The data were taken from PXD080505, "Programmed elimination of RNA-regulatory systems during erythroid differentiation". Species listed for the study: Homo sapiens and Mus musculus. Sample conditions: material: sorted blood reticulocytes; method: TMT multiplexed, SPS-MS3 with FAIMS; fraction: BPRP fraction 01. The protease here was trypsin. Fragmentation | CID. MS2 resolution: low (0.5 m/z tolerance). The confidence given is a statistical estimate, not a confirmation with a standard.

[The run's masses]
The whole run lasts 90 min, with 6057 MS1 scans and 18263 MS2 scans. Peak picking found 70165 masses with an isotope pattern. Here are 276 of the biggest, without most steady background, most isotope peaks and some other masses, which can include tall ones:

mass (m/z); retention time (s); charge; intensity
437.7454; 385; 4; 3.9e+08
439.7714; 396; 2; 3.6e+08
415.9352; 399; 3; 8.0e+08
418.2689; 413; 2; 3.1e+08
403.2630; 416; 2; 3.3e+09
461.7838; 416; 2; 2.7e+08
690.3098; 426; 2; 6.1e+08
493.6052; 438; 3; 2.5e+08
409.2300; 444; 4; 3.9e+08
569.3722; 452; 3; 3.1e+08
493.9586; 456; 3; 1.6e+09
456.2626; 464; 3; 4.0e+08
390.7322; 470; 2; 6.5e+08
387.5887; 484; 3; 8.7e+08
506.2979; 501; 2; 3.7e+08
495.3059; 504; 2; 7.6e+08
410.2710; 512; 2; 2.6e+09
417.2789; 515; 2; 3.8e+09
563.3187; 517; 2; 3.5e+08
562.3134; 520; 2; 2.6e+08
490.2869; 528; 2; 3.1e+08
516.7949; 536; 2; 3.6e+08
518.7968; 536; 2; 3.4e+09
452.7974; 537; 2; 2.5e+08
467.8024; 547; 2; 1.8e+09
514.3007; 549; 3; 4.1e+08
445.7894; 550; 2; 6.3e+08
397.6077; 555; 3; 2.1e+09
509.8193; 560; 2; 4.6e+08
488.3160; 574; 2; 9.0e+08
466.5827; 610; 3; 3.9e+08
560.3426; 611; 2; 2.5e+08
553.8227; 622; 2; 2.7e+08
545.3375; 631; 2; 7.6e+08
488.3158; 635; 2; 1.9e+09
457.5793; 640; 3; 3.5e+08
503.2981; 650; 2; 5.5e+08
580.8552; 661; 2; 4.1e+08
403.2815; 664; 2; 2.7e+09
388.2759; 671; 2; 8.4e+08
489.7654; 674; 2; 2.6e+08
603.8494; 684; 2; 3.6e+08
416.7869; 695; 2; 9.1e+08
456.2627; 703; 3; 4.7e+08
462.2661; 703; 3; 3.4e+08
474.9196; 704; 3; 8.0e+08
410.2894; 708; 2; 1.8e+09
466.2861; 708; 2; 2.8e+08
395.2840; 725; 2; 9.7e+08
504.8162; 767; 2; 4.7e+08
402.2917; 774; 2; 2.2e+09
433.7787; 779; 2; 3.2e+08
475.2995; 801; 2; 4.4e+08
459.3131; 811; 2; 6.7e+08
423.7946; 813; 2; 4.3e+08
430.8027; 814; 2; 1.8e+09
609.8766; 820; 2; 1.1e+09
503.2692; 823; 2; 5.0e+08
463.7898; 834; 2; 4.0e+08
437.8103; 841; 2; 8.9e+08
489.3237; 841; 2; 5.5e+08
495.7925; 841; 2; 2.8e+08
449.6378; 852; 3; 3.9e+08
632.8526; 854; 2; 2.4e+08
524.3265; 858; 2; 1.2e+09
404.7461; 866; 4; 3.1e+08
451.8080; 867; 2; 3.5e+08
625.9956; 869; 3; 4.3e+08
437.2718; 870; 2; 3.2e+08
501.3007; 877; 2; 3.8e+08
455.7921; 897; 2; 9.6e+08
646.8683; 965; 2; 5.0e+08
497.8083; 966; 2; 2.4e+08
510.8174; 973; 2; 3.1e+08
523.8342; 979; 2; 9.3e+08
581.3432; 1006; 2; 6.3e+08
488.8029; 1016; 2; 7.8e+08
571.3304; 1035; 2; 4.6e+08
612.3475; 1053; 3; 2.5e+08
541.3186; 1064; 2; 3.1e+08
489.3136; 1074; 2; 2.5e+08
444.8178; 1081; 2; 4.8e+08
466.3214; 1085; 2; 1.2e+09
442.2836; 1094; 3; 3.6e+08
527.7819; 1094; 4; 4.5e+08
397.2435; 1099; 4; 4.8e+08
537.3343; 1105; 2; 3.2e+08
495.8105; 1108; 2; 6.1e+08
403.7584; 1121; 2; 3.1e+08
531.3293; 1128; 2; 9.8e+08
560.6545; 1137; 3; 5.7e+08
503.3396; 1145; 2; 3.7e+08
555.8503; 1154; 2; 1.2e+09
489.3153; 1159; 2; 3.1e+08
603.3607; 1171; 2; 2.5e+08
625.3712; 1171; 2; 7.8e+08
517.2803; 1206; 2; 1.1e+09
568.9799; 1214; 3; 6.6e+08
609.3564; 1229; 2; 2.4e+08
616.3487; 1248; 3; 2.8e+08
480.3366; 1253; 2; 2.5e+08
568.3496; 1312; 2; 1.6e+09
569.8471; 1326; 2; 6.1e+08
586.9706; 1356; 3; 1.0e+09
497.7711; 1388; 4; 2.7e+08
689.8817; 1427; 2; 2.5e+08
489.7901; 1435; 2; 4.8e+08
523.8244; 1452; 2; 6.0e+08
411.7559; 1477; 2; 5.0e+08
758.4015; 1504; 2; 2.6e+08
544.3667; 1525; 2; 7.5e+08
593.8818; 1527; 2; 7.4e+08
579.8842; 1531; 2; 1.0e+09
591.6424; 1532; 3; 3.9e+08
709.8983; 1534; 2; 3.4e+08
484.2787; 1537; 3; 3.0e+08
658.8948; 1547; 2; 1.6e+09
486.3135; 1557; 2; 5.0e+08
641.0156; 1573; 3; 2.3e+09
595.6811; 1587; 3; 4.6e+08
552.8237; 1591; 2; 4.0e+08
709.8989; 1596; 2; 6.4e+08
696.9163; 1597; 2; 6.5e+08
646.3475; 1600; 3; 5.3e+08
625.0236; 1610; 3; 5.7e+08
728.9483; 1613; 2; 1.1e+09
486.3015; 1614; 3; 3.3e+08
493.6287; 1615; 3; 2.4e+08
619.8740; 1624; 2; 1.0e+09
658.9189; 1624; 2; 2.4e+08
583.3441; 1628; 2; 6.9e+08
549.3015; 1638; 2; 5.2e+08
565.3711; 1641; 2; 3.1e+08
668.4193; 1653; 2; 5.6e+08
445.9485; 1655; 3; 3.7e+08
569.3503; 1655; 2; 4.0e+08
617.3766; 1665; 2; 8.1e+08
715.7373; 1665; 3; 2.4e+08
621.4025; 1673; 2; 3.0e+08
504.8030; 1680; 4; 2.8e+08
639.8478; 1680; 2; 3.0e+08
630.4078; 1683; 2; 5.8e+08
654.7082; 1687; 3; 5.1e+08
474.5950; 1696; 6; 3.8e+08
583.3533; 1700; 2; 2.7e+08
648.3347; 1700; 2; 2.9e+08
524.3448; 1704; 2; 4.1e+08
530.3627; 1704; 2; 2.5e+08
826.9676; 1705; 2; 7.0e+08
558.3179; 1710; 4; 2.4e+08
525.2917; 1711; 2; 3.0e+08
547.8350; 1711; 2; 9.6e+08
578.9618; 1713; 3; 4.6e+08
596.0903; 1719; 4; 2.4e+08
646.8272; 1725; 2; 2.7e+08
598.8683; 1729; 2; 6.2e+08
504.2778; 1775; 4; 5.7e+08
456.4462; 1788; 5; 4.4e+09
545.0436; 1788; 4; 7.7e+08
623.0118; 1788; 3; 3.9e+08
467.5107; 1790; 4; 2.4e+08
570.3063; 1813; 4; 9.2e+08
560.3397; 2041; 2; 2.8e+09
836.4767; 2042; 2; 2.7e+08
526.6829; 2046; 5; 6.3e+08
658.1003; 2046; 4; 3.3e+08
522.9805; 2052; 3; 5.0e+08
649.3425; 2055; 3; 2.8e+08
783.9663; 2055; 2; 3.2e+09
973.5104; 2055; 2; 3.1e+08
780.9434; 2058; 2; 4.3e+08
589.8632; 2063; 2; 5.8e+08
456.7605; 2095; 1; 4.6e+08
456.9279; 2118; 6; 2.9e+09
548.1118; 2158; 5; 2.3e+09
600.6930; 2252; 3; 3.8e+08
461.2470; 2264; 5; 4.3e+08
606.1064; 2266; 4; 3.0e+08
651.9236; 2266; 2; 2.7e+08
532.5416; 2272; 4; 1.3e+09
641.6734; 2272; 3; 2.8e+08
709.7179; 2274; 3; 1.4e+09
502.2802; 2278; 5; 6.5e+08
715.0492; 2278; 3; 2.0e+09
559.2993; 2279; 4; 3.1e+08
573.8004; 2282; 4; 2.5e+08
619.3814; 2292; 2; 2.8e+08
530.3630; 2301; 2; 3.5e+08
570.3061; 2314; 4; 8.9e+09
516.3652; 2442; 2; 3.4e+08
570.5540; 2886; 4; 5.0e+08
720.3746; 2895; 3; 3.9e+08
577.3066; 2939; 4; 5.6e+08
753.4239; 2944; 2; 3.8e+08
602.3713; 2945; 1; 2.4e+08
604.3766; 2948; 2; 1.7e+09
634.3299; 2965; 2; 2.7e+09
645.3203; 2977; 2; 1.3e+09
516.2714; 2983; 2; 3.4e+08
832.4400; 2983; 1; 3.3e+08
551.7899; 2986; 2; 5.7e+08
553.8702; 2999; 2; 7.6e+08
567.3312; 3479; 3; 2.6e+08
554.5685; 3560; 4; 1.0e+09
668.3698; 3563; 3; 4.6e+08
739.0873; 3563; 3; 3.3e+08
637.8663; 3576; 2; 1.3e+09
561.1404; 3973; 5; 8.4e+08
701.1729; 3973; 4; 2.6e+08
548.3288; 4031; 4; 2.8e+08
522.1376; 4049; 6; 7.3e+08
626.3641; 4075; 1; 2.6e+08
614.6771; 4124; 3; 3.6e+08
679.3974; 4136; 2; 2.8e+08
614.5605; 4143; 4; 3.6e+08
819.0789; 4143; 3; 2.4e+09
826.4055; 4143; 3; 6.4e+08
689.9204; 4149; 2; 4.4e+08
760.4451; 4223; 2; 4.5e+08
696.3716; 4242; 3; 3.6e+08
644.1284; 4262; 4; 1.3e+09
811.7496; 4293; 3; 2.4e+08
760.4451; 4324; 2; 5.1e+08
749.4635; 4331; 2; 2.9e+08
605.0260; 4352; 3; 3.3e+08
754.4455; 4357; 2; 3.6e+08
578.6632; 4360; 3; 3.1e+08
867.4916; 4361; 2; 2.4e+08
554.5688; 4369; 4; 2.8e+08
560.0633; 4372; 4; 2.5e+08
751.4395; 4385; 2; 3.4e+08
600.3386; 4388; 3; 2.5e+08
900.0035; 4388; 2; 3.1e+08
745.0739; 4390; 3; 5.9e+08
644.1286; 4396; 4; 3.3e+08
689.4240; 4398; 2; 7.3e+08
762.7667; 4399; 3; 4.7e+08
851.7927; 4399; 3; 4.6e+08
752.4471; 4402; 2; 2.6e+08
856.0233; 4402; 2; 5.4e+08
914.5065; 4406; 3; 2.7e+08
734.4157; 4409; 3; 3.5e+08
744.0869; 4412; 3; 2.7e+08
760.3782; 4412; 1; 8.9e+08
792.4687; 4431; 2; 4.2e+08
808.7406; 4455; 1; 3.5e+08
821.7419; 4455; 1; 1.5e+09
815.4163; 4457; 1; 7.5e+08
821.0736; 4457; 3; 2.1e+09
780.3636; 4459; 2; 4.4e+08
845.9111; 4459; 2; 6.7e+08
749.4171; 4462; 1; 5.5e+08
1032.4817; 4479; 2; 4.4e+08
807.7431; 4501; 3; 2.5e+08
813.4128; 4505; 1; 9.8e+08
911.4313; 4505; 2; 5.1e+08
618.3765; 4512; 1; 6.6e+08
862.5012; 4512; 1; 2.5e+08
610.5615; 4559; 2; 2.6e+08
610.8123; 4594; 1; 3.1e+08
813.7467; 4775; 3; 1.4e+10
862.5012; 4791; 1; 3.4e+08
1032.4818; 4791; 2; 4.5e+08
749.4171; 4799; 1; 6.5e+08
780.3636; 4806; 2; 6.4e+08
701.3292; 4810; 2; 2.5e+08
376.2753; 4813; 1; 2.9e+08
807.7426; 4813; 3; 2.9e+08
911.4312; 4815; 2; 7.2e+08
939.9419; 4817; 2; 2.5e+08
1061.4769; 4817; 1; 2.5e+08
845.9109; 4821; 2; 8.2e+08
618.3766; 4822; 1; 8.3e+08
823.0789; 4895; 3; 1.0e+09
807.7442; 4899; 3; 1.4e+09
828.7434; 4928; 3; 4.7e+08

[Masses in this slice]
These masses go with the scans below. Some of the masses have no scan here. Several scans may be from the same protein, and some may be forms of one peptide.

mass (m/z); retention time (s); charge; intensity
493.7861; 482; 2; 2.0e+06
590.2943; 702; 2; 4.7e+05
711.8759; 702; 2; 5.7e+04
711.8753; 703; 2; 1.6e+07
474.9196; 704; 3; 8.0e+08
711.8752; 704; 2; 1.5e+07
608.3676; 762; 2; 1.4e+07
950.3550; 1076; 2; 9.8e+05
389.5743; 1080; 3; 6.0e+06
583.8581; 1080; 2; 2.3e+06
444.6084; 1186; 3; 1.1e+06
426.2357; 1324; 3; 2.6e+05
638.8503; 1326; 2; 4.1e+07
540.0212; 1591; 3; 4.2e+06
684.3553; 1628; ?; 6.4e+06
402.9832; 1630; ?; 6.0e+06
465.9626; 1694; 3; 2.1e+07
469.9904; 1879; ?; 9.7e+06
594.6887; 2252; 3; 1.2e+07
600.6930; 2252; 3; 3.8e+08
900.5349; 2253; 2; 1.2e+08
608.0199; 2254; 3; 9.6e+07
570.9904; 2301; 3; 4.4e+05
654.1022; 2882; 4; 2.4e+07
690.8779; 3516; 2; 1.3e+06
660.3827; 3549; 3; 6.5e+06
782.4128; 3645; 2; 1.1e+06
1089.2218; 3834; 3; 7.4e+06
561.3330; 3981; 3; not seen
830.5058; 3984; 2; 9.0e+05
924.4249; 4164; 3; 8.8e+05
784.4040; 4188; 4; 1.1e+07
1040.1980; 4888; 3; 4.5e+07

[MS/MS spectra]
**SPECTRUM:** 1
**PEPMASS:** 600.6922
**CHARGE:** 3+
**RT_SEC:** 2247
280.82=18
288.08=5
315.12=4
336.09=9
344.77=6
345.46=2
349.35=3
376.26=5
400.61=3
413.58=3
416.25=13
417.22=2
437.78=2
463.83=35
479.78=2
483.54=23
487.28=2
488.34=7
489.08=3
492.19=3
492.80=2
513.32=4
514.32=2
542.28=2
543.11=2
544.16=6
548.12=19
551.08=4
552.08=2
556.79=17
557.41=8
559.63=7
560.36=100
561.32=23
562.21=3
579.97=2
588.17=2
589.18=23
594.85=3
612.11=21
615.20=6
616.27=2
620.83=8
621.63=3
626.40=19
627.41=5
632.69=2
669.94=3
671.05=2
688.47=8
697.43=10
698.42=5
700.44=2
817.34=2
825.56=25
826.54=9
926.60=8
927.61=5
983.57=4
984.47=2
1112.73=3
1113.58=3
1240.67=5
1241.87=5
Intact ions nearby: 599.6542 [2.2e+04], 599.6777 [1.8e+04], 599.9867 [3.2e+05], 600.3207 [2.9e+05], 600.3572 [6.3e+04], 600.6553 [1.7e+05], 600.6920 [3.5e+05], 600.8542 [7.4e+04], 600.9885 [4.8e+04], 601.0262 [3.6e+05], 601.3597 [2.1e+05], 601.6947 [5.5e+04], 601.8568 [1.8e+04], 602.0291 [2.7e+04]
Marked peaks:
| m/z | ion |
|---|---|
| 376.26 | y1 |
| 560.36 | y3 |
| 280.82 | y3++ |
| 688.47 | y4 |
| 344.77 | y4++ |
| 437.78 | y6++ |
| 488.34 | y7++ |
| 513.32 | b3 |
| 626.40 | b4 |
| 697.43 | b5 |
| 825.56 | b6 |
| 926.60 | b7 |
| 463.83 | b7++ |
| 983.57 | b8 |
| 1112.73 | b9 |
| 556.79 | b9++ |
| 1240.67 | b10 |
| 620.83 | b10++ |
| 542.28 | y3-H2O |
| 483.54 | b8-H2O++ |
| 548.12 | b9-H2O++ |
| 612.11 | b10-H2O++ |
| 514.32 | b3 iso1 |
| 561.32 | y3 iso1 |
| 627.41 | b4 iso1 |
| 698.42 | b5 iso1 |
| 826.54 | b6 iso1 |
| 927.61 | b7 iso1 |
| 984.47 | b8 iso1 |
| 1113.58 | b9 iso1 |
| 1241.87 | b10 iso1 |
Best match: [+229.1629]-VALIAQTGEQPSK[+229.1629] (0.99)

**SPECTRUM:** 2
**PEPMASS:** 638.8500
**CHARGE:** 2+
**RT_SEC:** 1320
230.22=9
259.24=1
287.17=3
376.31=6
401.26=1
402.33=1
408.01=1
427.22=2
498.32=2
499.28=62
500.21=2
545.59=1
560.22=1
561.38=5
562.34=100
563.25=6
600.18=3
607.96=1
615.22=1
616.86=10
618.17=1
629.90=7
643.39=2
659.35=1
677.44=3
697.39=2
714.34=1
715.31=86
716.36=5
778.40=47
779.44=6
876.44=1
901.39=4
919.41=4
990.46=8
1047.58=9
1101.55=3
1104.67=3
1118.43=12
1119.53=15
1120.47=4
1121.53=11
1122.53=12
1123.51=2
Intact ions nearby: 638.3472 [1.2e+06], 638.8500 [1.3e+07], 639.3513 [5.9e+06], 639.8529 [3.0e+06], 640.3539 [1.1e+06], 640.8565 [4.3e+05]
Marked peaks:
| m/z | ion |
|---|---|
| 376.31 | y1 |
| 562.34 | y2 |
| 677.44 | y3 |
| 778.40 | y4 |
| 990.46 | y6 |
| 287.17 | b1 |
| 499.28 | b3 |
| 600.18 | b4 |
| 715.31 | b5 |
| 901.39 | b6 |
| 629.90 | precursor-H2O++ |
| 500.21 | b3 iso1 |
| 563.25 | y2 iso1 |
| 716.36 | b5 iso1 |
| 779.44 | y4 iso1 |
Best match: [+229.1629]-GPDTDWK[+229.1629] (0.99)

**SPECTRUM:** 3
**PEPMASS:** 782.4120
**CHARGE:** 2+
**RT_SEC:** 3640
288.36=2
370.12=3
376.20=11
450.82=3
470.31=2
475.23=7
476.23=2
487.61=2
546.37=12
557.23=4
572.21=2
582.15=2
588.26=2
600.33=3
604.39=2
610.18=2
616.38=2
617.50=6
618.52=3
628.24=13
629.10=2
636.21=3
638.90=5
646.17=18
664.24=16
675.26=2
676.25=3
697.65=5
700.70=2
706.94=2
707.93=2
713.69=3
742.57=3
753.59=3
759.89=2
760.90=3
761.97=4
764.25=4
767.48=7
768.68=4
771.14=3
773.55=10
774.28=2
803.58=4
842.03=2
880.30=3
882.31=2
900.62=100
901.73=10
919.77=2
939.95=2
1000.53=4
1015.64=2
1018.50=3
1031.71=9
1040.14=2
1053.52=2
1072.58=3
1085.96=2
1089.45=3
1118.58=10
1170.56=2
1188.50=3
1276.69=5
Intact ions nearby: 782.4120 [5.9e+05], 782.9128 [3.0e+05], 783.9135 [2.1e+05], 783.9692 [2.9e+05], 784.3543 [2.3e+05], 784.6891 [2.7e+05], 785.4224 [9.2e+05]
Marked peaks:
| m/z | ion |
|---|---|
| 376.20 | y1 |
| 475.23 | y2 |
| 546.37 | y3 |
| 617.50 | y4 |
| 803.58 | y5 |
| 900.62 | y6 |
| 450.82 | y6++ |
| 1031.71 | y7 |
| 1118.58 | y8 |
| 1276.69 | y10 |
| 638.90 | y10++ |
| 664.24 | b6 |
| 1018.50 | b9 |
| 1089.45 | b10 |
| 1188.50 | b11 |
| 600.33 | y4-NH3 |
| 646.17 | b6-H2O |
| 1000.53 | b9-H2O |
| 1170.56 | b11-H2O |
| 773.55 | precursor-H2O++ |
| 476.23 | y2 iso1 |
| 618.52 | y4 iso1 |
| 901.73 | y6 iso1 |
Best match: WTSASMPWAAVK[+229.1629] (0.99)

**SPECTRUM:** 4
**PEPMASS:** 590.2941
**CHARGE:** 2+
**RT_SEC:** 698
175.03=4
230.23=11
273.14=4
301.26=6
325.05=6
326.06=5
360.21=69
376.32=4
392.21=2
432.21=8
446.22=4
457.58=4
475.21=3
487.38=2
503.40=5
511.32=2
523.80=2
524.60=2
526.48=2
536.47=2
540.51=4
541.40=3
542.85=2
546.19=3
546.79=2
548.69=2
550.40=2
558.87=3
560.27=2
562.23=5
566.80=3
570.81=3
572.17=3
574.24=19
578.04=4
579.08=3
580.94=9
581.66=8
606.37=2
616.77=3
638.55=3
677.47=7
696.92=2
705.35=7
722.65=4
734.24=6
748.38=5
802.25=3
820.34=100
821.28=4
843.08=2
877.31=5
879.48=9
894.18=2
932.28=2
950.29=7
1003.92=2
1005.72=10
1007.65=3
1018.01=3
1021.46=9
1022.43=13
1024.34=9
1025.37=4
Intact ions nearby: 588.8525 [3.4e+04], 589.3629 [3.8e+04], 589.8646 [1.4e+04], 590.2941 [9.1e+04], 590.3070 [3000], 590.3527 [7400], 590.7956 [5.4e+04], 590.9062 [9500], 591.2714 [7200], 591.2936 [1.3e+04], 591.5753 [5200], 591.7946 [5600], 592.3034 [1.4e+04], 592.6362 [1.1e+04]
Marked peaks:
| m/z | ion |
|---|---|
| 175.03 | y1 |
| 360.21 | y3 |
| 606.37 | y5 |
| 748.38 | y7 |
| 879.48 | y8 |
| 301.26 | b1 |
| 432.21 | b2 |
| 503.40 | b3 |
| 574.24 | b4 |
| 705.35 | b5 |
| 820.34 | b6 |
| 877.31 | b7 |
| 1005.72 | b8 |
| 273.14 | a1 |
| 821.28 | b6 iso1 |
Best match: [+229.1629]-AMAAMDGQR (0.99)

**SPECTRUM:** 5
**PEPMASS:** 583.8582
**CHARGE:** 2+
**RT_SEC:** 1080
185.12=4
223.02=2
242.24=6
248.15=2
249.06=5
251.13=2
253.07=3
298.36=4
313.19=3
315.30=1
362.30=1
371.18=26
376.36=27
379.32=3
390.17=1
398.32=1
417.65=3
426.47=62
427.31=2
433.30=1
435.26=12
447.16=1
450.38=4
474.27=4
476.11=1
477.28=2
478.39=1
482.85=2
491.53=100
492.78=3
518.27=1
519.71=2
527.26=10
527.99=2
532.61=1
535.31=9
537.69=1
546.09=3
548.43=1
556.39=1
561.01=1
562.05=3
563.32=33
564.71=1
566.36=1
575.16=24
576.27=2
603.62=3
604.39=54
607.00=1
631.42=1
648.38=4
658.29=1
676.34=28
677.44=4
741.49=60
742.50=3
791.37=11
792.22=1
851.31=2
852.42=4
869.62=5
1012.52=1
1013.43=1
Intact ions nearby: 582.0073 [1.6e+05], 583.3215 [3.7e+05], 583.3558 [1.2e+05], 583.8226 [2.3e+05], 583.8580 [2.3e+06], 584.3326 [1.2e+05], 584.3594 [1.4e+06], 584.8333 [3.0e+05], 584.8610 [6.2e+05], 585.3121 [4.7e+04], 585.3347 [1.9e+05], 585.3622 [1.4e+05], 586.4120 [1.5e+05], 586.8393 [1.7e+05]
Marked peaks:
| m/z | ion |
|---|---|
| 376.36 | y1 |
| 491.53 | y2 |
| 604.39 | y3 |
| 741.49 | y4 |
| 371.18 | y4++ |
| 869.62 | y5 |
| 435.26 | y5++ |
| 527.26 | y7++ |
| 185.12 | b2 |
| 298.36 | b3 |
| 563.32 | b5 |
| 676.34 | b6 |
| 791.37 | b7 |
| 474.27 | y2-NH3 |
| 852.42 | y5-NH3 |
| 535.31 | a5 |
| 648.38 | a6 |
| 426.47 | b4 or y5-H2O++ |
| 575.16 | precursor-H2O++ |
| 677.44 | b6 iso1 |
| 742.50 | y4 iso1 |
| 792.22 | b7 iso1 |
Best match: IAIQHLDK[+229.1629] (0.99)

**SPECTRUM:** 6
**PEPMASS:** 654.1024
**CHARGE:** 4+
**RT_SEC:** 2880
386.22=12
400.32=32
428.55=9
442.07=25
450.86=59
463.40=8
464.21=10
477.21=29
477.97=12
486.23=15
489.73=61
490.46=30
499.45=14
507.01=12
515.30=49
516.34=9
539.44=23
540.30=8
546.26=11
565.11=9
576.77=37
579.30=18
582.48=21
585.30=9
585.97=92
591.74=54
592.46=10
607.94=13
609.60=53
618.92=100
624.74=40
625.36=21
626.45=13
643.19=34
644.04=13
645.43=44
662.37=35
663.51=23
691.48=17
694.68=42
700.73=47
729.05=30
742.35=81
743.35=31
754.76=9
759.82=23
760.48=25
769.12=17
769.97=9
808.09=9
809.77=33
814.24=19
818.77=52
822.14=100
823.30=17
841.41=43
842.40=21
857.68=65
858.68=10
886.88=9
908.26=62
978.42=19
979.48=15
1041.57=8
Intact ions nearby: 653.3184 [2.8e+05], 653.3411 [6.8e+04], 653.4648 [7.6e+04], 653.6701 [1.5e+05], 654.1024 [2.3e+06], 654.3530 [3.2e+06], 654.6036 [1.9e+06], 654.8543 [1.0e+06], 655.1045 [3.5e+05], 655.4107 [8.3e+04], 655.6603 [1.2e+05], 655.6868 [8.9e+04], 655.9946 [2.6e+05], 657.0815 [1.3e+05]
Marked peaks:
| m/z | ion |
|---|---|
| 515.30 | y4 |
| 643.19 | y5 |
| 742.35 | y6 |
| 841.41 | y7 |
| 978.42 | y8 |
| 489.73 | y8++ |
| 539.44 | y9++ |
| 607.94 | y10++ |
| 729.05 | y12++ |
| 822.14 | y13++ |
| 857.68 | y14++ |
| 908.26 | y15++ |
| 499.45 | b3 |
| 662.37 | b4 |
| 400.32 | b5++ |
| 450.86 | b6++ |
| 579.30 | b8++ |
| 769.12 | b11++ |
| 818.77 | b12++ |
| 886.88 | b13++ |
| 591.74 | b13+++ |
| 691.48 | b10-H2O++ |
| 486.23 | b7++ or y12+++ |
| 700.73 | b10++ or b16+++ |
| 516.34 | y4 iso1 |
| 644.04 | y5 iso1 |
| 743.35 | y6 iso1 |
| 842.40 | y7 iso1 |
| 979.48 | y8 iso1 |
Best match: [+229.1629]-IVGYHTAWIEHVHVVQPQDR (0.99)

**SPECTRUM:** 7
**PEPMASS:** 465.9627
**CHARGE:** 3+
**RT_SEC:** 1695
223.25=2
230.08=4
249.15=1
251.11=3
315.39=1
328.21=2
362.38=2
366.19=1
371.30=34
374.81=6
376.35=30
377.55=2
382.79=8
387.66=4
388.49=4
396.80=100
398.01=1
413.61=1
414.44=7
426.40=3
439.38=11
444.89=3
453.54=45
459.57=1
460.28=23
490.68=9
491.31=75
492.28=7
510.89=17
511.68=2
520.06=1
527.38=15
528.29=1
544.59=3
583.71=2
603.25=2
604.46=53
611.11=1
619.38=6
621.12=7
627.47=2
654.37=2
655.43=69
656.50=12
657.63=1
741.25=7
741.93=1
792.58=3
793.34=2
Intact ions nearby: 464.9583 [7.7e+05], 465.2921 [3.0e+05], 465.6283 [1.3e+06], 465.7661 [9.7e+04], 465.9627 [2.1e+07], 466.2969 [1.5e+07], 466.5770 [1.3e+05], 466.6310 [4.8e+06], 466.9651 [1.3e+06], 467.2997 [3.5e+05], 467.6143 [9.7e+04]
Against scan 5, the neutral mass is about 229.16 Da heavier. Recurring here: scan 5's y1, y2, y3 and y4++. Moved by the same mass: scan 5's b2 to 414.44, b5 to 792.58.
Marked peaks:
| m/z | ion |
|---|---|
| 376.35 | y1 |
| 491.31 | y2 |
| 604.46 | y3 |
| 371.30 | y4++ |
| 414.44 | b2 |
| 655.43 | b4 |
| 792.58 | b5 |
| 396.80 | b5++ |
| 453.54 | b6++ |
| 510.89 | b7++ |
| 527.38 | b3 or y7++ |
| 460.28 | precursor-H2O+++ |
| 377.55 | y1 iso1 |
| 492.28 | y2 iso1 |
| 656.50 | b4 iso1 |
Best match: [+229.1629]-IAIQHLDK[+229.1629] (0.99)

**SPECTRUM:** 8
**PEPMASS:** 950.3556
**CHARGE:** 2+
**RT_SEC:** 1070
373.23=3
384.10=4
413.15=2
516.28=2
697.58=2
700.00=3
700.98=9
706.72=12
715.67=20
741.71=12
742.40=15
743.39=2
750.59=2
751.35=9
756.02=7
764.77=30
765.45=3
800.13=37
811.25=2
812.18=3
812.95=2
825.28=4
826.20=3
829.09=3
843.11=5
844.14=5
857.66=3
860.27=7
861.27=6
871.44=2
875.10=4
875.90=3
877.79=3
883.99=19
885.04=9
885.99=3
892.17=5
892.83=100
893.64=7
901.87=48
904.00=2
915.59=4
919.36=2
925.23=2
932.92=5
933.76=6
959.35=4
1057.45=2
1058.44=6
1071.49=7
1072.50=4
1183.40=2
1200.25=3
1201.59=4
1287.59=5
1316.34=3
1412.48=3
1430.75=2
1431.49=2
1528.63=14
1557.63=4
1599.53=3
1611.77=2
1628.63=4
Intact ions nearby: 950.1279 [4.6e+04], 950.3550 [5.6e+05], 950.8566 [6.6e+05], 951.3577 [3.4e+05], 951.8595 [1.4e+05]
Marked peaks: none
Best match: no reliable match

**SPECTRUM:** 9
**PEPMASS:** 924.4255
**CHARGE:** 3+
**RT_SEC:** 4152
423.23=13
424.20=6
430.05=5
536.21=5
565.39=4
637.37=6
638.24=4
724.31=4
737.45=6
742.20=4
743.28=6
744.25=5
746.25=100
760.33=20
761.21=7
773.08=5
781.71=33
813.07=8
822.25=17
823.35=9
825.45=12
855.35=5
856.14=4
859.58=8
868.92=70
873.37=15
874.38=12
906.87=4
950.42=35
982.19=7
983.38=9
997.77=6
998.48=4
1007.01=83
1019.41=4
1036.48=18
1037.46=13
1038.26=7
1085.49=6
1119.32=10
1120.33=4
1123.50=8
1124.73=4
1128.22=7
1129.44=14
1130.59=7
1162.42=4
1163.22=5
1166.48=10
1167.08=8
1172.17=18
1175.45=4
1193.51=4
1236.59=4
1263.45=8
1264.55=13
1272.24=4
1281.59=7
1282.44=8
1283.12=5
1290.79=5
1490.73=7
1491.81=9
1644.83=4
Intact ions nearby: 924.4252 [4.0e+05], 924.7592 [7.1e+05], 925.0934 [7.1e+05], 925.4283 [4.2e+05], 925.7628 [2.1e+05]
Marked peaks:
| m/z | ion |
|---|---|
| 423.23 | y3 |
| 536.21 | y4 |
| 637.37 | y5 |
| 1129.44 | y9 |
| 565.39 | y9++ |
| 1490.73 | y12 |
| 746.25 | y12++ |
| 781.71 | y13++ |
| 950.42 | y16++ |
| 1128.22 | y20++ |
| 430.05 | b4 |
| 760.33 | b8 |
| 873.37 | b9 |
| 1036.48 | b10 |
| 1123.50 | b11 |
| 1281.59 | b13 |
| 859.58 | y15-H2O++ |
| 1119.32 | y20-H2O++ |
| 742.20 | b8-H2O |
| 743.28 | b8-NH3 |
| 855.35 | b9-H2O |
| 1019.41 | b10-NH3 |
| 1193.51 | b12-NH3 |
| 1264.55 | b13-NH3 |
| 813.07 | b16-H2O++ |
| 822.25 | b16++ or y7 |
| 1166.48 | b22-H2O++ or b22-NH3++ |
| 761.21 | b8 iso1 |
| 1037.46 | b10 iso1 |
| 1130.59 | y9 iso1 |
Best match: NDAESSGVLYSSAPTYFC[+57.0215]GQTLTFR (0.99)

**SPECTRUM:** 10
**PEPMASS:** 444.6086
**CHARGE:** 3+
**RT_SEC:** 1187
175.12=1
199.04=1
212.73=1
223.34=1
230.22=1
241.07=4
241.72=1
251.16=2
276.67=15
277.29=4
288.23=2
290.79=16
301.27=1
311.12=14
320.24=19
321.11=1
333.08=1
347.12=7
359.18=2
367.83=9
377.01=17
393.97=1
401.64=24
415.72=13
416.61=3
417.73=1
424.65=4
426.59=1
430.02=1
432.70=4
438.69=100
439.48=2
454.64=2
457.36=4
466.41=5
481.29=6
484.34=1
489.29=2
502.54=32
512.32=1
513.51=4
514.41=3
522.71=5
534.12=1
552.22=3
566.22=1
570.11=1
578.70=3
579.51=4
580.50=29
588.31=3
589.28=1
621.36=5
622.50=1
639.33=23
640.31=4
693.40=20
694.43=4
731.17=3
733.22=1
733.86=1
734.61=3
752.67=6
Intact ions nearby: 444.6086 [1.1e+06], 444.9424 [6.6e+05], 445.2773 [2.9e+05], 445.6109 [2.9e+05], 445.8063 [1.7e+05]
Marked peaks:
| m/z | ion |
|---|---|
| 401.64 | y3 |
| 502.54 | y4 |
| 639.33 | y5 |
| 320.24 | y5++ |
| 752.67 | y6 |
| 377.01 | y6++ |
| 481.29 | b3 |
| 580.50 | b4 |
| 290.79 | b4++ |
| 693.40 | b5 |
| 415.72 | b6++ |
| 466.41 | b7++ |
| 579.51 | b9++ |
| 367.83 | y6-H2O++ |
| 438.69 | precursor-H2O+++ |
| 640.31 | y5 iso1 |
| 694.43 | b5 iso1 |
Best match: [+229.1629]-GHGVLHTLIR (0.99)

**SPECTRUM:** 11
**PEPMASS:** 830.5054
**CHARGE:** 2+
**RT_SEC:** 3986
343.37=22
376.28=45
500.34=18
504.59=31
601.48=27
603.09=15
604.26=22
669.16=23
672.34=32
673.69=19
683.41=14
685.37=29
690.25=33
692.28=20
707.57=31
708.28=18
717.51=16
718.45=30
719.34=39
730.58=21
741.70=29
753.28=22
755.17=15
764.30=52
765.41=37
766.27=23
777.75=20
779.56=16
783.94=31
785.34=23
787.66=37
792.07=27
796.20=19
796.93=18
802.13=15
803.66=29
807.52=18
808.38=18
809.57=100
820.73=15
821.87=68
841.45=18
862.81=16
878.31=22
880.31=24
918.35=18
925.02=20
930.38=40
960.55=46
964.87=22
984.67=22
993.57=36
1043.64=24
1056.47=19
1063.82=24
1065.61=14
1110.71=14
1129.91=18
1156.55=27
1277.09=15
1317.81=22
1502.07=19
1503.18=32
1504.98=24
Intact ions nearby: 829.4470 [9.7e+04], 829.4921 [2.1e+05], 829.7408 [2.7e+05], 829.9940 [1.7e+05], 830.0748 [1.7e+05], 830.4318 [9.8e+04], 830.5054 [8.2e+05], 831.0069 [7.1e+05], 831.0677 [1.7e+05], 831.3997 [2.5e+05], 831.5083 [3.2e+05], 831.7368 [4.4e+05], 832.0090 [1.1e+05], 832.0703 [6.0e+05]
Marked peaks:
| m/z | ion |
|---|---|
| 376.28 | y1 |
| 504.59 | y2 |
| 730.58 | y4 |
| 960.55 | y6 |
| 1317.81 | y10 |
| 343.37 | b1 |
| 601.48 | b4 |
| 930.38 | b7 |
| 1043.64 | b8 |
| 1156.55 | b9 |
| 841.45 | y5-H2O |
| 683.41 | b5-NH3 |
| 821.87 | precursor-H2O++ |
Best match: [+229.1629]-LSNGVTEILQK[+229.1629] (0.98)

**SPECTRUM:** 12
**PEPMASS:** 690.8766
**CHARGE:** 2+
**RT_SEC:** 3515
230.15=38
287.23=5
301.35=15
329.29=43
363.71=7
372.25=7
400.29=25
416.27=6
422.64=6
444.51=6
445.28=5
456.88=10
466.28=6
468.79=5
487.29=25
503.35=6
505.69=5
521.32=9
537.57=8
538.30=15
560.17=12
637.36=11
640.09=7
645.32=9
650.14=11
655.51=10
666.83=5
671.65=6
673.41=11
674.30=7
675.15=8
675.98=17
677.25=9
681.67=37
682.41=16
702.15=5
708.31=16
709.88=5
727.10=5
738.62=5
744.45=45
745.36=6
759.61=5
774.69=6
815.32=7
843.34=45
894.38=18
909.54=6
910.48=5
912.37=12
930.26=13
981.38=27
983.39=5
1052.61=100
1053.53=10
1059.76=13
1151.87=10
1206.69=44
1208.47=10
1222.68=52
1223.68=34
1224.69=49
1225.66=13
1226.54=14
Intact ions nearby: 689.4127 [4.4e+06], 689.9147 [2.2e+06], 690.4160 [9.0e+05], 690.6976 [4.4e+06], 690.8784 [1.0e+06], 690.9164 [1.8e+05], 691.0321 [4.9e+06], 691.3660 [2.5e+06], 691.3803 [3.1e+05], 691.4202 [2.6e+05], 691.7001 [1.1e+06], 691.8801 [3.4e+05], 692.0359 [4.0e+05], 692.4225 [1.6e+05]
Marked peaks:
| m/z | ion |
|---|---|
| 538.30 | y4 |
| 637.36 | y5 |
| 708.31 | y6 |
| 894.38 | y7 |
| 981.38 | y8 |
| 1052.61 | y9 |
| 329.29 | b1 |
| 400.29 | b2 |
| 487.29 | b3 |
| 673.41 | b4 |
| 744.45 | b5 |
| 843.34 | b6 |
| 1206.69 | b9 |
| 287.23 | y2-NH3 |
| 521.32 | y4-NH3 |
| 655.51 | b4-H2O |
| 912.37 | b7-H2O |
| 1059.76 | b8-H2O |
| 301.35 | a1 |
| 372.25 | a2 |
| 645.32 | a4 |
| 681.67 | precursor-H2O++ |
| 745.36 | b5 iso1 |
| 1053.53 | y9 iso1 |
Best match: [+229.1629]-VASWAVSFER (0.99)

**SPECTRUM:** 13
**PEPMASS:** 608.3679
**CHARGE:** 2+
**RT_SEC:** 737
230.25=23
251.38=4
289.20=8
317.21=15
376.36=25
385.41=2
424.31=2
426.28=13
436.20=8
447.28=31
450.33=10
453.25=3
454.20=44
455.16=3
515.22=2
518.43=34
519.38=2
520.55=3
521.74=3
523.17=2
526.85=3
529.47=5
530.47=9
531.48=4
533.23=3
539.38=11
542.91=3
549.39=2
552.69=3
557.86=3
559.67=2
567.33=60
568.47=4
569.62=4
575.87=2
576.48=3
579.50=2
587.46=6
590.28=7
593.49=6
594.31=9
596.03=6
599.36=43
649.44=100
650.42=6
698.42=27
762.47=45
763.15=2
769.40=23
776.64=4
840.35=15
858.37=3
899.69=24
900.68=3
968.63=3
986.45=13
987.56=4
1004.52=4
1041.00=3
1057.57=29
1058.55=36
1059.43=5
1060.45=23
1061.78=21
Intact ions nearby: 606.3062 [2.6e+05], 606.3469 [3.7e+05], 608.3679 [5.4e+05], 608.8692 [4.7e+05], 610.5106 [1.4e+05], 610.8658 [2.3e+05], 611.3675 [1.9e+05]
Marked peaks:
| m/z | ion |
|---|---|
| 376.36 | y1 |
| 447.28 | y2 |
| 518.43 | y3 |
| 649.44 | y4 |
| 762.47 | y5 |
| 899.69 | y6 |
| 450.33 | y6++ |
| 317.21 | b1 |
| 454.20 | b2 |
| 567.33 | b3 |
| 698.42 | b4 |
| 769.40 | b5 |
| 840.35 | b6 |
| 436.20 | b2-H2O |
| 549.39 | b3-H2O |
| 289.20 | a1 |
| 426.28 | a2 |
| 539.38 | a3 |
| 599.36 | precursor-H2O++ |
| 455.16 | b2 iso1 |
| 519.38 | y3 iso1 |
| 568.47 | b3 iso1 |
| 650.42 | y4 iso1 |
| 900.68 | y6 iso1 |
Best match: [+229.1629]-SHIMAAK[+229.1629] (0.99)

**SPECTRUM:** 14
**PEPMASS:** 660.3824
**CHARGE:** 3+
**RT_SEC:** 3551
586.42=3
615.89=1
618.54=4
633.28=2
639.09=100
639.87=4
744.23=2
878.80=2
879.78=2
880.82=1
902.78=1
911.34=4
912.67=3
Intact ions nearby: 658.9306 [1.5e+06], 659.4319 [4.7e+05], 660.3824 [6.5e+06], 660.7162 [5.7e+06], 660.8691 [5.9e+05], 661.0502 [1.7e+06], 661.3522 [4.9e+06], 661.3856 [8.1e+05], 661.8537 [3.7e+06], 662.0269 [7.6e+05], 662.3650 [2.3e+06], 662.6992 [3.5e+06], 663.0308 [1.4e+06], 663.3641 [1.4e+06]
Marked peaks: none
Best match: [+229.1629]-QLFM[+15.9949]LK[+229.1629]PNQVMR (0.60); or [+229.1629]-QLFMLK[+229.1629]PNQVM[+15.9949]R (0.30)
Localization is not certain.

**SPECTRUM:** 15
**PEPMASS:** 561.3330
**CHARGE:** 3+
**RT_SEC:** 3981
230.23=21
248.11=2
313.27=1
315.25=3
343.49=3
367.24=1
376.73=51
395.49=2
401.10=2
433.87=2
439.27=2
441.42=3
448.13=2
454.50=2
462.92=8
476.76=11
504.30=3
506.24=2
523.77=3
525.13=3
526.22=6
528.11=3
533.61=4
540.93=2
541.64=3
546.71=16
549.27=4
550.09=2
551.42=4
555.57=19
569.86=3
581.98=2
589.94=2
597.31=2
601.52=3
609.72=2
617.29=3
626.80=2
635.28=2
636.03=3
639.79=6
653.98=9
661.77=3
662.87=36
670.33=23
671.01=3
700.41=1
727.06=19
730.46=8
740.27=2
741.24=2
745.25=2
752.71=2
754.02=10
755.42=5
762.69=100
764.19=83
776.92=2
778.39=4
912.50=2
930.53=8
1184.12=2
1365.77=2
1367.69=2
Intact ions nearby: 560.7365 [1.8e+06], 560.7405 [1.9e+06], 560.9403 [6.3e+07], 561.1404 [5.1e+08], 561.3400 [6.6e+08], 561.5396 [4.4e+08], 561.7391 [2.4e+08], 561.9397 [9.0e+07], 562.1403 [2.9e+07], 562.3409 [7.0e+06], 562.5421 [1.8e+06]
Marked peaks:
| m/z | ion |
|---|---|
| 504.30 | y2 |
| 617.29 | y3 |
| 730.46 | y4 |
| 441.42 | y5++ |
| 541.64 | y7++ |
| 569.86 | y8++ |
| 626.80 | y9++ |
| 670.33 | y10++ |
| 700.41 | b5 |
| 476.76 | b7++ |
| 653.98 | b10++ |
| 526.22 | b3-H2O |
| 315.25 | a1 |
| 555.57 | precursor-H2O+++ |
Best match: [+229.1629]-LSNGVTEILQK[+229.1629] plus a sodium ion in place of a proton (+21.982 Da), site not determined (0.90)

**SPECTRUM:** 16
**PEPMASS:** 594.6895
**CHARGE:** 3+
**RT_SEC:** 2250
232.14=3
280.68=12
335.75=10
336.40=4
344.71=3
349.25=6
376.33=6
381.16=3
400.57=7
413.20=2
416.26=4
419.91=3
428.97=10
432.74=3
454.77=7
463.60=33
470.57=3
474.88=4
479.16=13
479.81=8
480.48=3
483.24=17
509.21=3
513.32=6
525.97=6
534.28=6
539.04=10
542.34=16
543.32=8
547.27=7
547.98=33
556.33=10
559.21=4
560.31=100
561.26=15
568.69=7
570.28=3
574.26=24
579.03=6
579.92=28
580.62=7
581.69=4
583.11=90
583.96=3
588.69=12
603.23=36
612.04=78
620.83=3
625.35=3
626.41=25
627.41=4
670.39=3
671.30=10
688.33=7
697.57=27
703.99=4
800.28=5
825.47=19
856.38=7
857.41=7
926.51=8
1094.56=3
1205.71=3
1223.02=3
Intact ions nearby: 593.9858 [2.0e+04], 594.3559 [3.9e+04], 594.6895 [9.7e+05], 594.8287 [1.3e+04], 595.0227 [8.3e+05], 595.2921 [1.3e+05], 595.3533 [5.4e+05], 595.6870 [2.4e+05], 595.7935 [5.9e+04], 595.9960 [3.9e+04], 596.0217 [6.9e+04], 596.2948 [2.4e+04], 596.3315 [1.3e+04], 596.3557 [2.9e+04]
Against scan 1, this peptide measures about 18.01 Da lighter. The peaks in common include scan 1's b4, b5, b6, y1, y3, y3++, y4 and y4++. Moved by the same mass, divided by the ion's charge: scan 1's b7++ to 454.77, b9 to 1094.56, b9++ to 547.98, b10++ to 612.04, y7++ to 479.16.
Marked peaks:
| m/z | ion |
|---|---|
| 376.33 | y1 |
| 232.14 | y2++ |
| 560.31 | y3 |
| 280.68 | y3++ |
| 688.33 | y4 |
| 344.71 | y4++ |
| 479.16 | y7++ |
| 579.03 | y9++ |
| 513.32 | b3 |
| 626.41 | b4 |
| 697.57 | b5 |
| 825.47 | b6 |
| 413.20 | b6++ |
| 454.77 | b7++ |
| 483.24 | b8++ |
| 1094.56 | b9 |
| 547.98 | b9++ |
| 612.04 | b10++ |
| 703.99 | b12++ |
| 542.34 | y3-H2O |
| 670.39 | y4-H2O |
| 671.30 | y4-NH3 |
| 534.28 | y8-H2O++ |
| 539.04 | b9-H2O++ |
| 588.69 | precursor-H2O+++ |
| 561.26 | y3 iso1 |
| 627.41 | b4 iso1 |
Best match: [+229.1629]-VALIAQT[-18.0106]GEQPSK[+229.1629] (0.70); or [+229.1629]-VALIAQTGE[-18.0106]QPSK[+229.1629] (0.15)
Localization is not certain.

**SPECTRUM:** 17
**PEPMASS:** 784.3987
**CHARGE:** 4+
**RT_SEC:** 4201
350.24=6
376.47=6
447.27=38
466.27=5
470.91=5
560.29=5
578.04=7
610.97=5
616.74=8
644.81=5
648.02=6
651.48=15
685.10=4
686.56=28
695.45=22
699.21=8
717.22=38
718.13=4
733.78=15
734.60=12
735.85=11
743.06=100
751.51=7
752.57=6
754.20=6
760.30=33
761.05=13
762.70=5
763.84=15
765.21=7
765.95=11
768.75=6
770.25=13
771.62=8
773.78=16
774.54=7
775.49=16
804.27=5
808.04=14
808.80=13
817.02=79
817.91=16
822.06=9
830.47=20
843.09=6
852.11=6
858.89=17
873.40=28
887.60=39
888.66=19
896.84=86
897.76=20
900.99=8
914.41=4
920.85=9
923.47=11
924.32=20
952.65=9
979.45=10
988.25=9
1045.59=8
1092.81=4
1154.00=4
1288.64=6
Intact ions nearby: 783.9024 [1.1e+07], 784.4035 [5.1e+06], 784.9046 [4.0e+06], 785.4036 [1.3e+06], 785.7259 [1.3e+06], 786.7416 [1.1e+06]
Marked peaks:
| m/z | ion |
|---|---|
| 447.27 | y2 |
| 560.29 | y3 |
| 470.91 | y6++ |
| 578.04 | y8++ |
| 651.48 | y9++ |
| 760.30 | y11++ |
| 817.02 | y12++ |
| 873.40 | y13++ |
| 924.32 | y14++ |
| 988.25 | y16++ |
| 717.22 | b5 |
| 830.47 | b6 |
| 1288.64 | b11 |
| 695.45 | b12++ |
| 852.11 | b15++ |
| 923.47 | y6-NH3 |
| 686.56 | b12-H2O++ |
| 743.06 | b13-H2O++ |
| 843.09 | b15-H2O++ |
| 1045.59 | b8 or y17++ |
| 718.13 | b5 iso1 |
Best match: [+229.1629]-DGDVTITNDGATILSMM[+15.9949]DVDHQIAK[+229.1629] (0.85); or [+229.1629]-DGDVTITNDGATILSM[+15.9949]MDVDHQIAK[+229.1629] (0.15)
Localization is not certain.

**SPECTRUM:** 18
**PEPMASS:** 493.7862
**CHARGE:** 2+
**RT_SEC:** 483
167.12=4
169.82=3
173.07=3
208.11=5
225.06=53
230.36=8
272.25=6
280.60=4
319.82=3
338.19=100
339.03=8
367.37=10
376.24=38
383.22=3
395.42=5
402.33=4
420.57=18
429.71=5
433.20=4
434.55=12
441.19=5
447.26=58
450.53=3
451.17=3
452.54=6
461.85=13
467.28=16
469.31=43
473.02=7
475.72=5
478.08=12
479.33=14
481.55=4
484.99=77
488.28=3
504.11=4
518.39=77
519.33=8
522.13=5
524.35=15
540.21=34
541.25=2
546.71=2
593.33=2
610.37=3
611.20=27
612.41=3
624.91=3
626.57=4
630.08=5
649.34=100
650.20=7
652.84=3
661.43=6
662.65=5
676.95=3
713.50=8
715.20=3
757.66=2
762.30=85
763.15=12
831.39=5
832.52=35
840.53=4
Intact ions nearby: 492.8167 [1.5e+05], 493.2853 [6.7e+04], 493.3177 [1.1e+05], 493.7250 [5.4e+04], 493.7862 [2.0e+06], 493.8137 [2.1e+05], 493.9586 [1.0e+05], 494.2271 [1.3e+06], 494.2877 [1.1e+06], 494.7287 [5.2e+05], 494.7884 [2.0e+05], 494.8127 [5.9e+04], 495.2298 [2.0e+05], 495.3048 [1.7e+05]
Against scan 13, the neutral mass is about 229.16 Da lighter. Recurring here: that scan's y1, y2, y3, y4 and y5. Shifted by that mass: scan 13's b2 to 225.06, b3 to 338.19, b4 to 469.31, b5 to 540.21, b6 to 611.20.
Marked peaks:
| m/z | ion |
|---|---|
| 376.24 | y1 |
| 447.26 | y2 |
| 518.39 | y3 |
| 649.34 | y4 |
| 762.30 | y5 |
| 225.06 | b2 |
| 338.19 | b3 |
| 469.31 | b4 |
| 540.21 | b5 |
| 611.20 | b6 |
| 451.17 | b4-H2O |
| 522.13 | b5-H2O |
| 593.33 | b6-H2O |
| 484.99 | precursor-H2O++ |
| 519.33 | y3 iso1 |
| 541.25 | b5 iso1 |
| 650.20 | y4 iso1 |
| 763.15 | y5 iso1 |
Best match: SHIMAAK[+229.1629] (0.99)

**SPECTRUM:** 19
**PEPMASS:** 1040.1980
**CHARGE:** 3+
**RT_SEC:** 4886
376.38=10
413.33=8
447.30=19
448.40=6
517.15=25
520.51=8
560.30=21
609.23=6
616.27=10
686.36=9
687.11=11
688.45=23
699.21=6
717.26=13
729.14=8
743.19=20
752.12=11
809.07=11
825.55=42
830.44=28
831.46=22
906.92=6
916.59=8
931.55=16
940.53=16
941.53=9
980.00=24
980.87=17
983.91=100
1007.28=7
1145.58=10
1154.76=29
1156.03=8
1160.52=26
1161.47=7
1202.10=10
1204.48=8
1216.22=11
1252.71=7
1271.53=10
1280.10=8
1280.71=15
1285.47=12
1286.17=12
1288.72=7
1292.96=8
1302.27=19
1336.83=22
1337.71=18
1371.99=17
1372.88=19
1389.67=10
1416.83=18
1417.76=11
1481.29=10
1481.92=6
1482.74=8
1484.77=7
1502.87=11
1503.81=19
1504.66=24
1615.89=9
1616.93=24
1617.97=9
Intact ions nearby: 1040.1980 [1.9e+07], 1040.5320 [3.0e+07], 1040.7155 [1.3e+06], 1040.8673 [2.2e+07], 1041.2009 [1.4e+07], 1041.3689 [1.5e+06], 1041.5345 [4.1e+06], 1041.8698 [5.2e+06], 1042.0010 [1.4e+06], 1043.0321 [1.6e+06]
Compared with scan 17, the neutral mass is about 15.99 Da lighter. Shared peaks include that scan's b5, b6, b11, y2 and y3. Moved by the same mass, divided by the ion's charge: that scan's y12++ to 809.07, y16++ to 980.00.
Marked peaks:
| m/z | ion |
|---|---|
| 376.38 | y1 |
| 447.30 | y2 |
| 560.30 | y3 |
| 688.45 | y4 |
| 825.55 | y5 |
| 413.33 | y5++ |
| 940.53 | y6 |
| 520.51 | y7++ |
| 1154.76 | y8 |
| 1285.47 | y9 |
| 1416.83 | y10 |
| 1503.81 | y11 |
| 1616.93 | y12 |
| 809.07 | y12++ |
| 980.00 | y16++ |
| 1202.10 | y20++ |
| 517.15 | b3 |
| 616.27 | b4 |
| 717.26 | b5 |
| 830.44 | b6 |
| 931.55 | b7 |
| 1160.52 | b9 |
| 609.23 | b10++ |
| 1288.72 | b11 |
| 1389.67 | b12 |
| 1502.87 | b13 |
| 752.12 | b13++ |
| 1615.89 | b14 |
| 1216.22 | b21++ |
| 1280.10 | b22++ |
| 1336.83 | b23++ |
| 699.21 | b5-H2O |
| 1484.77 | b13-H2O |
| 448.40 | y2 iso1 |
| 941.53 | y6 iso1 |
| 1161.47 | b9 iso1 |
| 1417.76 | y10 iso1 |
| 1617.97 | y12 iso1 |
Best match: [+229.1629]-DGDVTITNDGATILSMMDVDHQIAK[+229.1629] (0.99)

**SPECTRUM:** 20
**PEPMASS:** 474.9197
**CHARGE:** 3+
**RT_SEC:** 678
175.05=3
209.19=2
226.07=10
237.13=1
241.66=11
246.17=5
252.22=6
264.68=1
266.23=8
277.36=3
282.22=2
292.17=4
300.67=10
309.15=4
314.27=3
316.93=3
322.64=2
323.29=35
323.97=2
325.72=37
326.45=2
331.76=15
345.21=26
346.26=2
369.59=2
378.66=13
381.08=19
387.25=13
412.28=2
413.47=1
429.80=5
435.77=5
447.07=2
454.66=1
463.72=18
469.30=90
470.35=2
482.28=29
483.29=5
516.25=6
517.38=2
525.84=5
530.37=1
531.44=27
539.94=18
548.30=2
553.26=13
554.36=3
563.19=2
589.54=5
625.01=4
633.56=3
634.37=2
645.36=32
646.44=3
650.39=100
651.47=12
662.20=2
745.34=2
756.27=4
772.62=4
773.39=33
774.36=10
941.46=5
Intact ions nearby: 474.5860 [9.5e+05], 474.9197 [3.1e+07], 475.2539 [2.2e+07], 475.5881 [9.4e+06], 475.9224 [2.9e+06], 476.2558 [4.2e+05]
Marked peaks:
| m/z | ion |
|---|---|
| 175.05 | y1 |
| 246.17 | y2 |
| 482.28 | y4 |
| 241.66 | y4++ |
| 553.26 | y5 |
| 277.36 | y5++ |
| 650.39 | y6 |
| 325.72 | y6++ |
| 266.23 | b2++ |
| 645.36 | b3 |
| 323.29 | b3++ |
| 773.39 | b4 |
| 387.25 | b4++ |
| 435.77 | b5++ |
| 941.46 | b6 |
| 589.54 | b8++ |
| 625.01 | b9++ |
| 756.27 | b4-NH3 |
| 345.21 | y3 or b1 |
| 539.94 | y9++ or b7++ |
| 469.30 | precursor-H2O+++ |
| 483.29 | y4 iso1 |
| 554.36 | y5 iso1 |
| 646.44 | b3 iso1 |
| 651.47 | y6 iso1 |
| 774.36 | b4 iso1 |
Best match: [+229.1629]-DWNQPAHVAR (0.99)

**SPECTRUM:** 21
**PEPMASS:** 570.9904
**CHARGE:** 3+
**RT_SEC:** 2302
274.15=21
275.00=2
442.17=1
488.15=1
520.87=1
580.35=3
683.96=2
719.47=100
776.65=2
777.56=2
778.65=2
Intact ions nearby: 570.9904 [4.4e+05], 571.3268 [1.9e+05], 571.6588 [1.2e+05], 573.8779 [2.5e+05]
Marked peaks:
| m/z | ion |
|---|---|
| 274.15 | y2 |
| 683.96 | y9++ |
| 580.35 | b6++ |
| 719.47 | b8++ |
Best match: [+229.1629]-DK[+229.1629]WSALYDVR (0.90)

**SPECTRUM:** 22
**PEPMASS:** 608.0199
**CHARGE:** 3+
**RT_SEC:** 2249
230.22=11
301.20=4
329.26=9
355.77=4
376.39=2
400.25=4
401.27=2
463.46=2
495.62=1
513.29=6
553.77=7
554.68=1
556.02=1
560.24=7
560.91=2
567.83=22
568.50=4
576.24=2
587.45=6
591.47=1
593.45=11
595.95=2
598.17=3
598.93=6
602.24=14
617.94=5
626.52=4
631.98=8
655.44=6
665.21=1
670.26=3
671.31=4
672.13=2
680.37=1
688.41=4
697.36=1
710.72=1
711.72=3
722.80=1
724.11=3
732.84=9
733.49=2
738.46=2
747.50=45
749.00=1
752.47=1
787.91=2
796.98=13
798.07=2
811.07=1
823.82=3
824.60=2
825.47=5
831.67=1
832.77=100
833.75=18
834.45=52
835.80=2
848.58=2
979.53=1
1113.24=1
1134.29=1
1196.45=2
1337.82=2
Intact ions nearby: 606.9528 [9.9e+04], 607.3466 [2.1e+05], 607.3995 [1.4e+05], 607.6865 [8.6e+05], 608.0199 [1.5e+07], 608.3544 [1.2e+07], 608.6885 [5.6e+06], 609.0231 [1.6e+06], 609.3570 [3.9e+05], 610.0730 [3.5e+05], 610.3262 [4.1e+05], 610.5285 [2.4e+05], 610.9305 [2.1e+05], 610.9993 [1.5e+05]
Against scan 1, this peptide measures about 21.98 Da heavier. Shared peaks include scan 1's b3, b4, b6, y1, y3 and y4. Shifted by that mass, divided by the ion's charge: scan 1's b9++ to 567.83, b10++ to 631.98.
Marked peaks:
| m/z | ion |
|---|---|
| 376.39 | y1 |
| 560.24 | y3 |
| 688.41 | y4 |
| 598.93 | y9++ |
| 655.44 | y10++ |
| 711.72 | y11++ |
| 747.50 | y12++ |
| 329.26 | b1 |
| 400.25 | b2 |
| 513.29 | b3 |
| 626.52 | b4 |
| 825.47 | b6 |
| 567.83 | b9++ |
| 631.98 | b10++ |
| 724.11 | b12++ |
| 301.20 | a1 |
| 602.24 | precursor-H2O+++ |
Best match: [+229.1629]-VALIAQTGEQPSK[+229.1629] with a sodium ion in place of a proton (+21.982 Da) (unlocalised) (0.90)

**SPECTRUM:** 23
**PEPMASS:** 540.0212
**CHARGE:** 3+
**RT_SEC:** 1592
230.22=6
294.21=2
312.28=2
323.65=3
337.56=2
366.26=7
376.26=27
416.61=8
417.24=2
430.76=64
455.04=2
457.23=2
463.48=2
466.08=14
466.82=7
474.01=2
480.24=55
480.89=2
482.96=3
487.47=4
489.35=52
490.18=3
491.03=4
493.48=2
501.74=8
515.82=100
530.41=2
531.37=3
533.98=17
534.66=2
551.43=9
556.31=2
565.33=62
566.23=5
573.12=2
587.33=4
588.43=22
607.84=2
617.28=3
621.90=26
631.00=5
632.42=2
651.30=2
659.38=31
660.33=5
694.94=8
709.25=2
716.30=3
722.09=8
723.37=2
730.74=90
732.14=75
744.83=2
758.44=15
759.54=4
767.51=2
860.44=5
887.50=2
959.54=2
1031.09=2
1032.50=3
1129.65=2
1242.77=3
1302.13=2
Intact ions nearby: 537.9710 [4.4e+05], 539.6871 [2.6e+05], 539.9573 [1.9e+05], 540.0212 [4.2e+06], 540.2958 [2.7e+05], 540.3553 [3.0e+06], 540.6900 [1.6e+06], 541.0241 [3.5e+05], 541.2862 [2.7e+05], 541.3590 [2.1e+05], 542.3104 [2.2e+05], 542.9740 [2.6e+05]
Marked peaks:
| m/z | ion |
|---|---|
| 376.26 | y1 |
| 489.35 | y2 |
| 588.43 | y3 |
| 659.38 | y4 |
| 758.44 | y5 |
| 887.50 | y6 |
| 587.33 | b1 |
| 294.21 | b1++ |
| 366.26 | b3++ |
| 860.44 | b4 |
| 430.76 | b4++ |
| 959.54 | b5 |
| 480.24 | b5++ |
| 515.82 | b6++ |
| 1129.65 | b7 |
| 565.33 | b7++ |
| 1242.77 | b8 |
| 621.90 | b8++ |
| 556.31 | b7-H2O++ |
| 533.98 | precursor-H2O+++ |
| 490.18 | y2 iso1 |
| 660.33 | y4 iso1 |
| 759.54 | y5 iso1 |
Best match: [+229.1629]-K[+229.1629]SGEVAVLK[+229.1629] (0.99)

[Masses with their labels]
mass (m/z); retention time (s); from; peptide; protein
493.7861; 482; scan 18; SHIMAAK[+229.1629]; Cct5
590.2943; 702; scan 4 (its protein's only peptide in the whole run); [+229.1629]-AMAAMDGQR; Ubald2 (rests on one peptide)
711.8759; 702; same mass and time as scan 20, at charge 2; [+229.1629]-DWNQPAHVAR; Epb42
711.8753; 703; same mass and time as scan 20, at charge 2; [+229.1629]-DWNQPAHVAR; Epb42
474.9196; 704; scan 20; [+229.1629]-DWNQPAHVAR; Epb42
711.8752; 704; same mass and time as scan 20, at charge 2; [+229.1629]-DWNQPAHVAR; Epb42
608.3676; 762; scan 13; [+229.1629]-SHIMAAK[+229.1629]; Cct5
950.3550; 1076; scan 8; unlabelled; -
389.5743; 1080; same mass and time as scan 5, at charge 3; IAIQHLDK[+229.1629]; Cct5
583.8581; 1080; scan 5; IAIQHLDK[+229.1629]; Cct5
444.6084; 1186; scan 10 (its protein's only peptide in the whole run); [+229.1629]-GHGVLHTLIR; Dcaf11 (rests on one peptide)
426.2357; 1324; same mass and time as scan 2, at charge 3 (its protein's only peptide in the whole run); [+229.1629]-GPDTDWK[+229.1629]; Fbxo7 (rests on one peptide)
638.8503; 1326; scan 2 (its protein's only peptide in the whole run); [+229.1629]-GPDTDWK[+229.1629]; Fbxo7 (rests on one peptide)
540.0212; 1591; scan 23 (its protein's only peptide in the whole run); [+229.1629]-K[+229.1629]SGEVAVLK[+229.1629]; Oard1 (rests on one peptide)
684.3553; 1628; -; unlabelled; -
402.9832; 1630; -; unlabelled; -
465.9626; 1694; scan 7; [+229.1629]-IAIQHLDK[+229.1629]; Cct5
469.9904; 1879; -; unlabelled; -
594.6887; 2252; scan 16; [+229.1629]-VALIAQT[-18.0106]GEQPSK[+229.1629] (site uncertain); Epb42
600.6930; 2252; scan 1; [+229.1629]-VALIAQTGEQPSK[+229.1629]; Epb42
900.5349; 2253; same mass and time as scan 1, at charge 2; [+229.1629]-VALIAQTGEQPSK[+229.1629]; Epb42
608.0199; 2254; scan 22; [+229.1629]-VALIAQTGEQPSK[+229.1629] with a sodium ion in place of a proton (+21.982 Da); the site is not settled; Epb42
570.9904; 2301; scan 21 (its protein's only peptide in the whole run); [+229.1629]-DK[+229.1629]WSALYDVR; Ube2c (rests on one peptide)
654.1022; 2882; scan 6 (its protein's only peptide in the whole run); [+229.1629]-IVGYHTAWIEHVHVVQPQDR; Eif2ak1 (rests on one peptide)
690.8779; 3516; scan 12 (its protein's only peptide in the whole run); [+229.1629]-VASWAVSFER; Rgs12 (rests on one peptide)
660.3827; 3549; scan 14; [+229.1629]-QLFM[+15.9949]LK[+229.1629]PNQVMR (site uncertain); Epb42
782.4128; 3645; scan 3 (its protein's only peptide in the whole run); WTSASMPWAAVK[+229.1629]; Asrgl1 (rests on one peptide)
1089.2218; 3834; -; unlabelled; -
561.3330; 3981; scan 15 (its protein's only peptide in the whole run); [+229.1629]-LSNGVTEILQK[+229.1629] plus a sodium ion in place of a proton (+21.982 Da), site not determined; Vps41 (rests on one peptide)
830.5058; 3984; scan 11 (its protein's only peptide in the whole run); [+229.1629]-LSNGVTEILQK[+229.1629]; Vps41 (rests on one peptide)
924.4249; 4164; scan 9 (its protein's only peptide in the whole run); NDAESSGVLYSSAPTYFC[+57.0215]GQTLTFR; Crlf3 (rests on one peptide)
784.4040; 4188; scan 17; [+229.1629]-DGDVTITNDGATILSMM[+15.9949]DVDHQIAK[+229.1629] (site uncertain); Cct5
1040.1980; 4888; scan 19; [+229.1629]-DGDVTITNDGATILSMMDVDHQIAK[+229.1629]; Cct5

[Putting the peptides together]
- Scans 1, 14, 16, 20 and 22: 3 peptides of Protein 4.2 (Epb42, P49222). These scans cover residues 59-71, 204-213 and 531-542 of its 691 residues.
- Scans 5, 7, 13, 17, 18 and 19: 3 peptides of T-complex protein 1 subunit epsilon (Cct5, P80316). These scans cover residues 36-42, 65-89 and 143-150 of its 541 residues.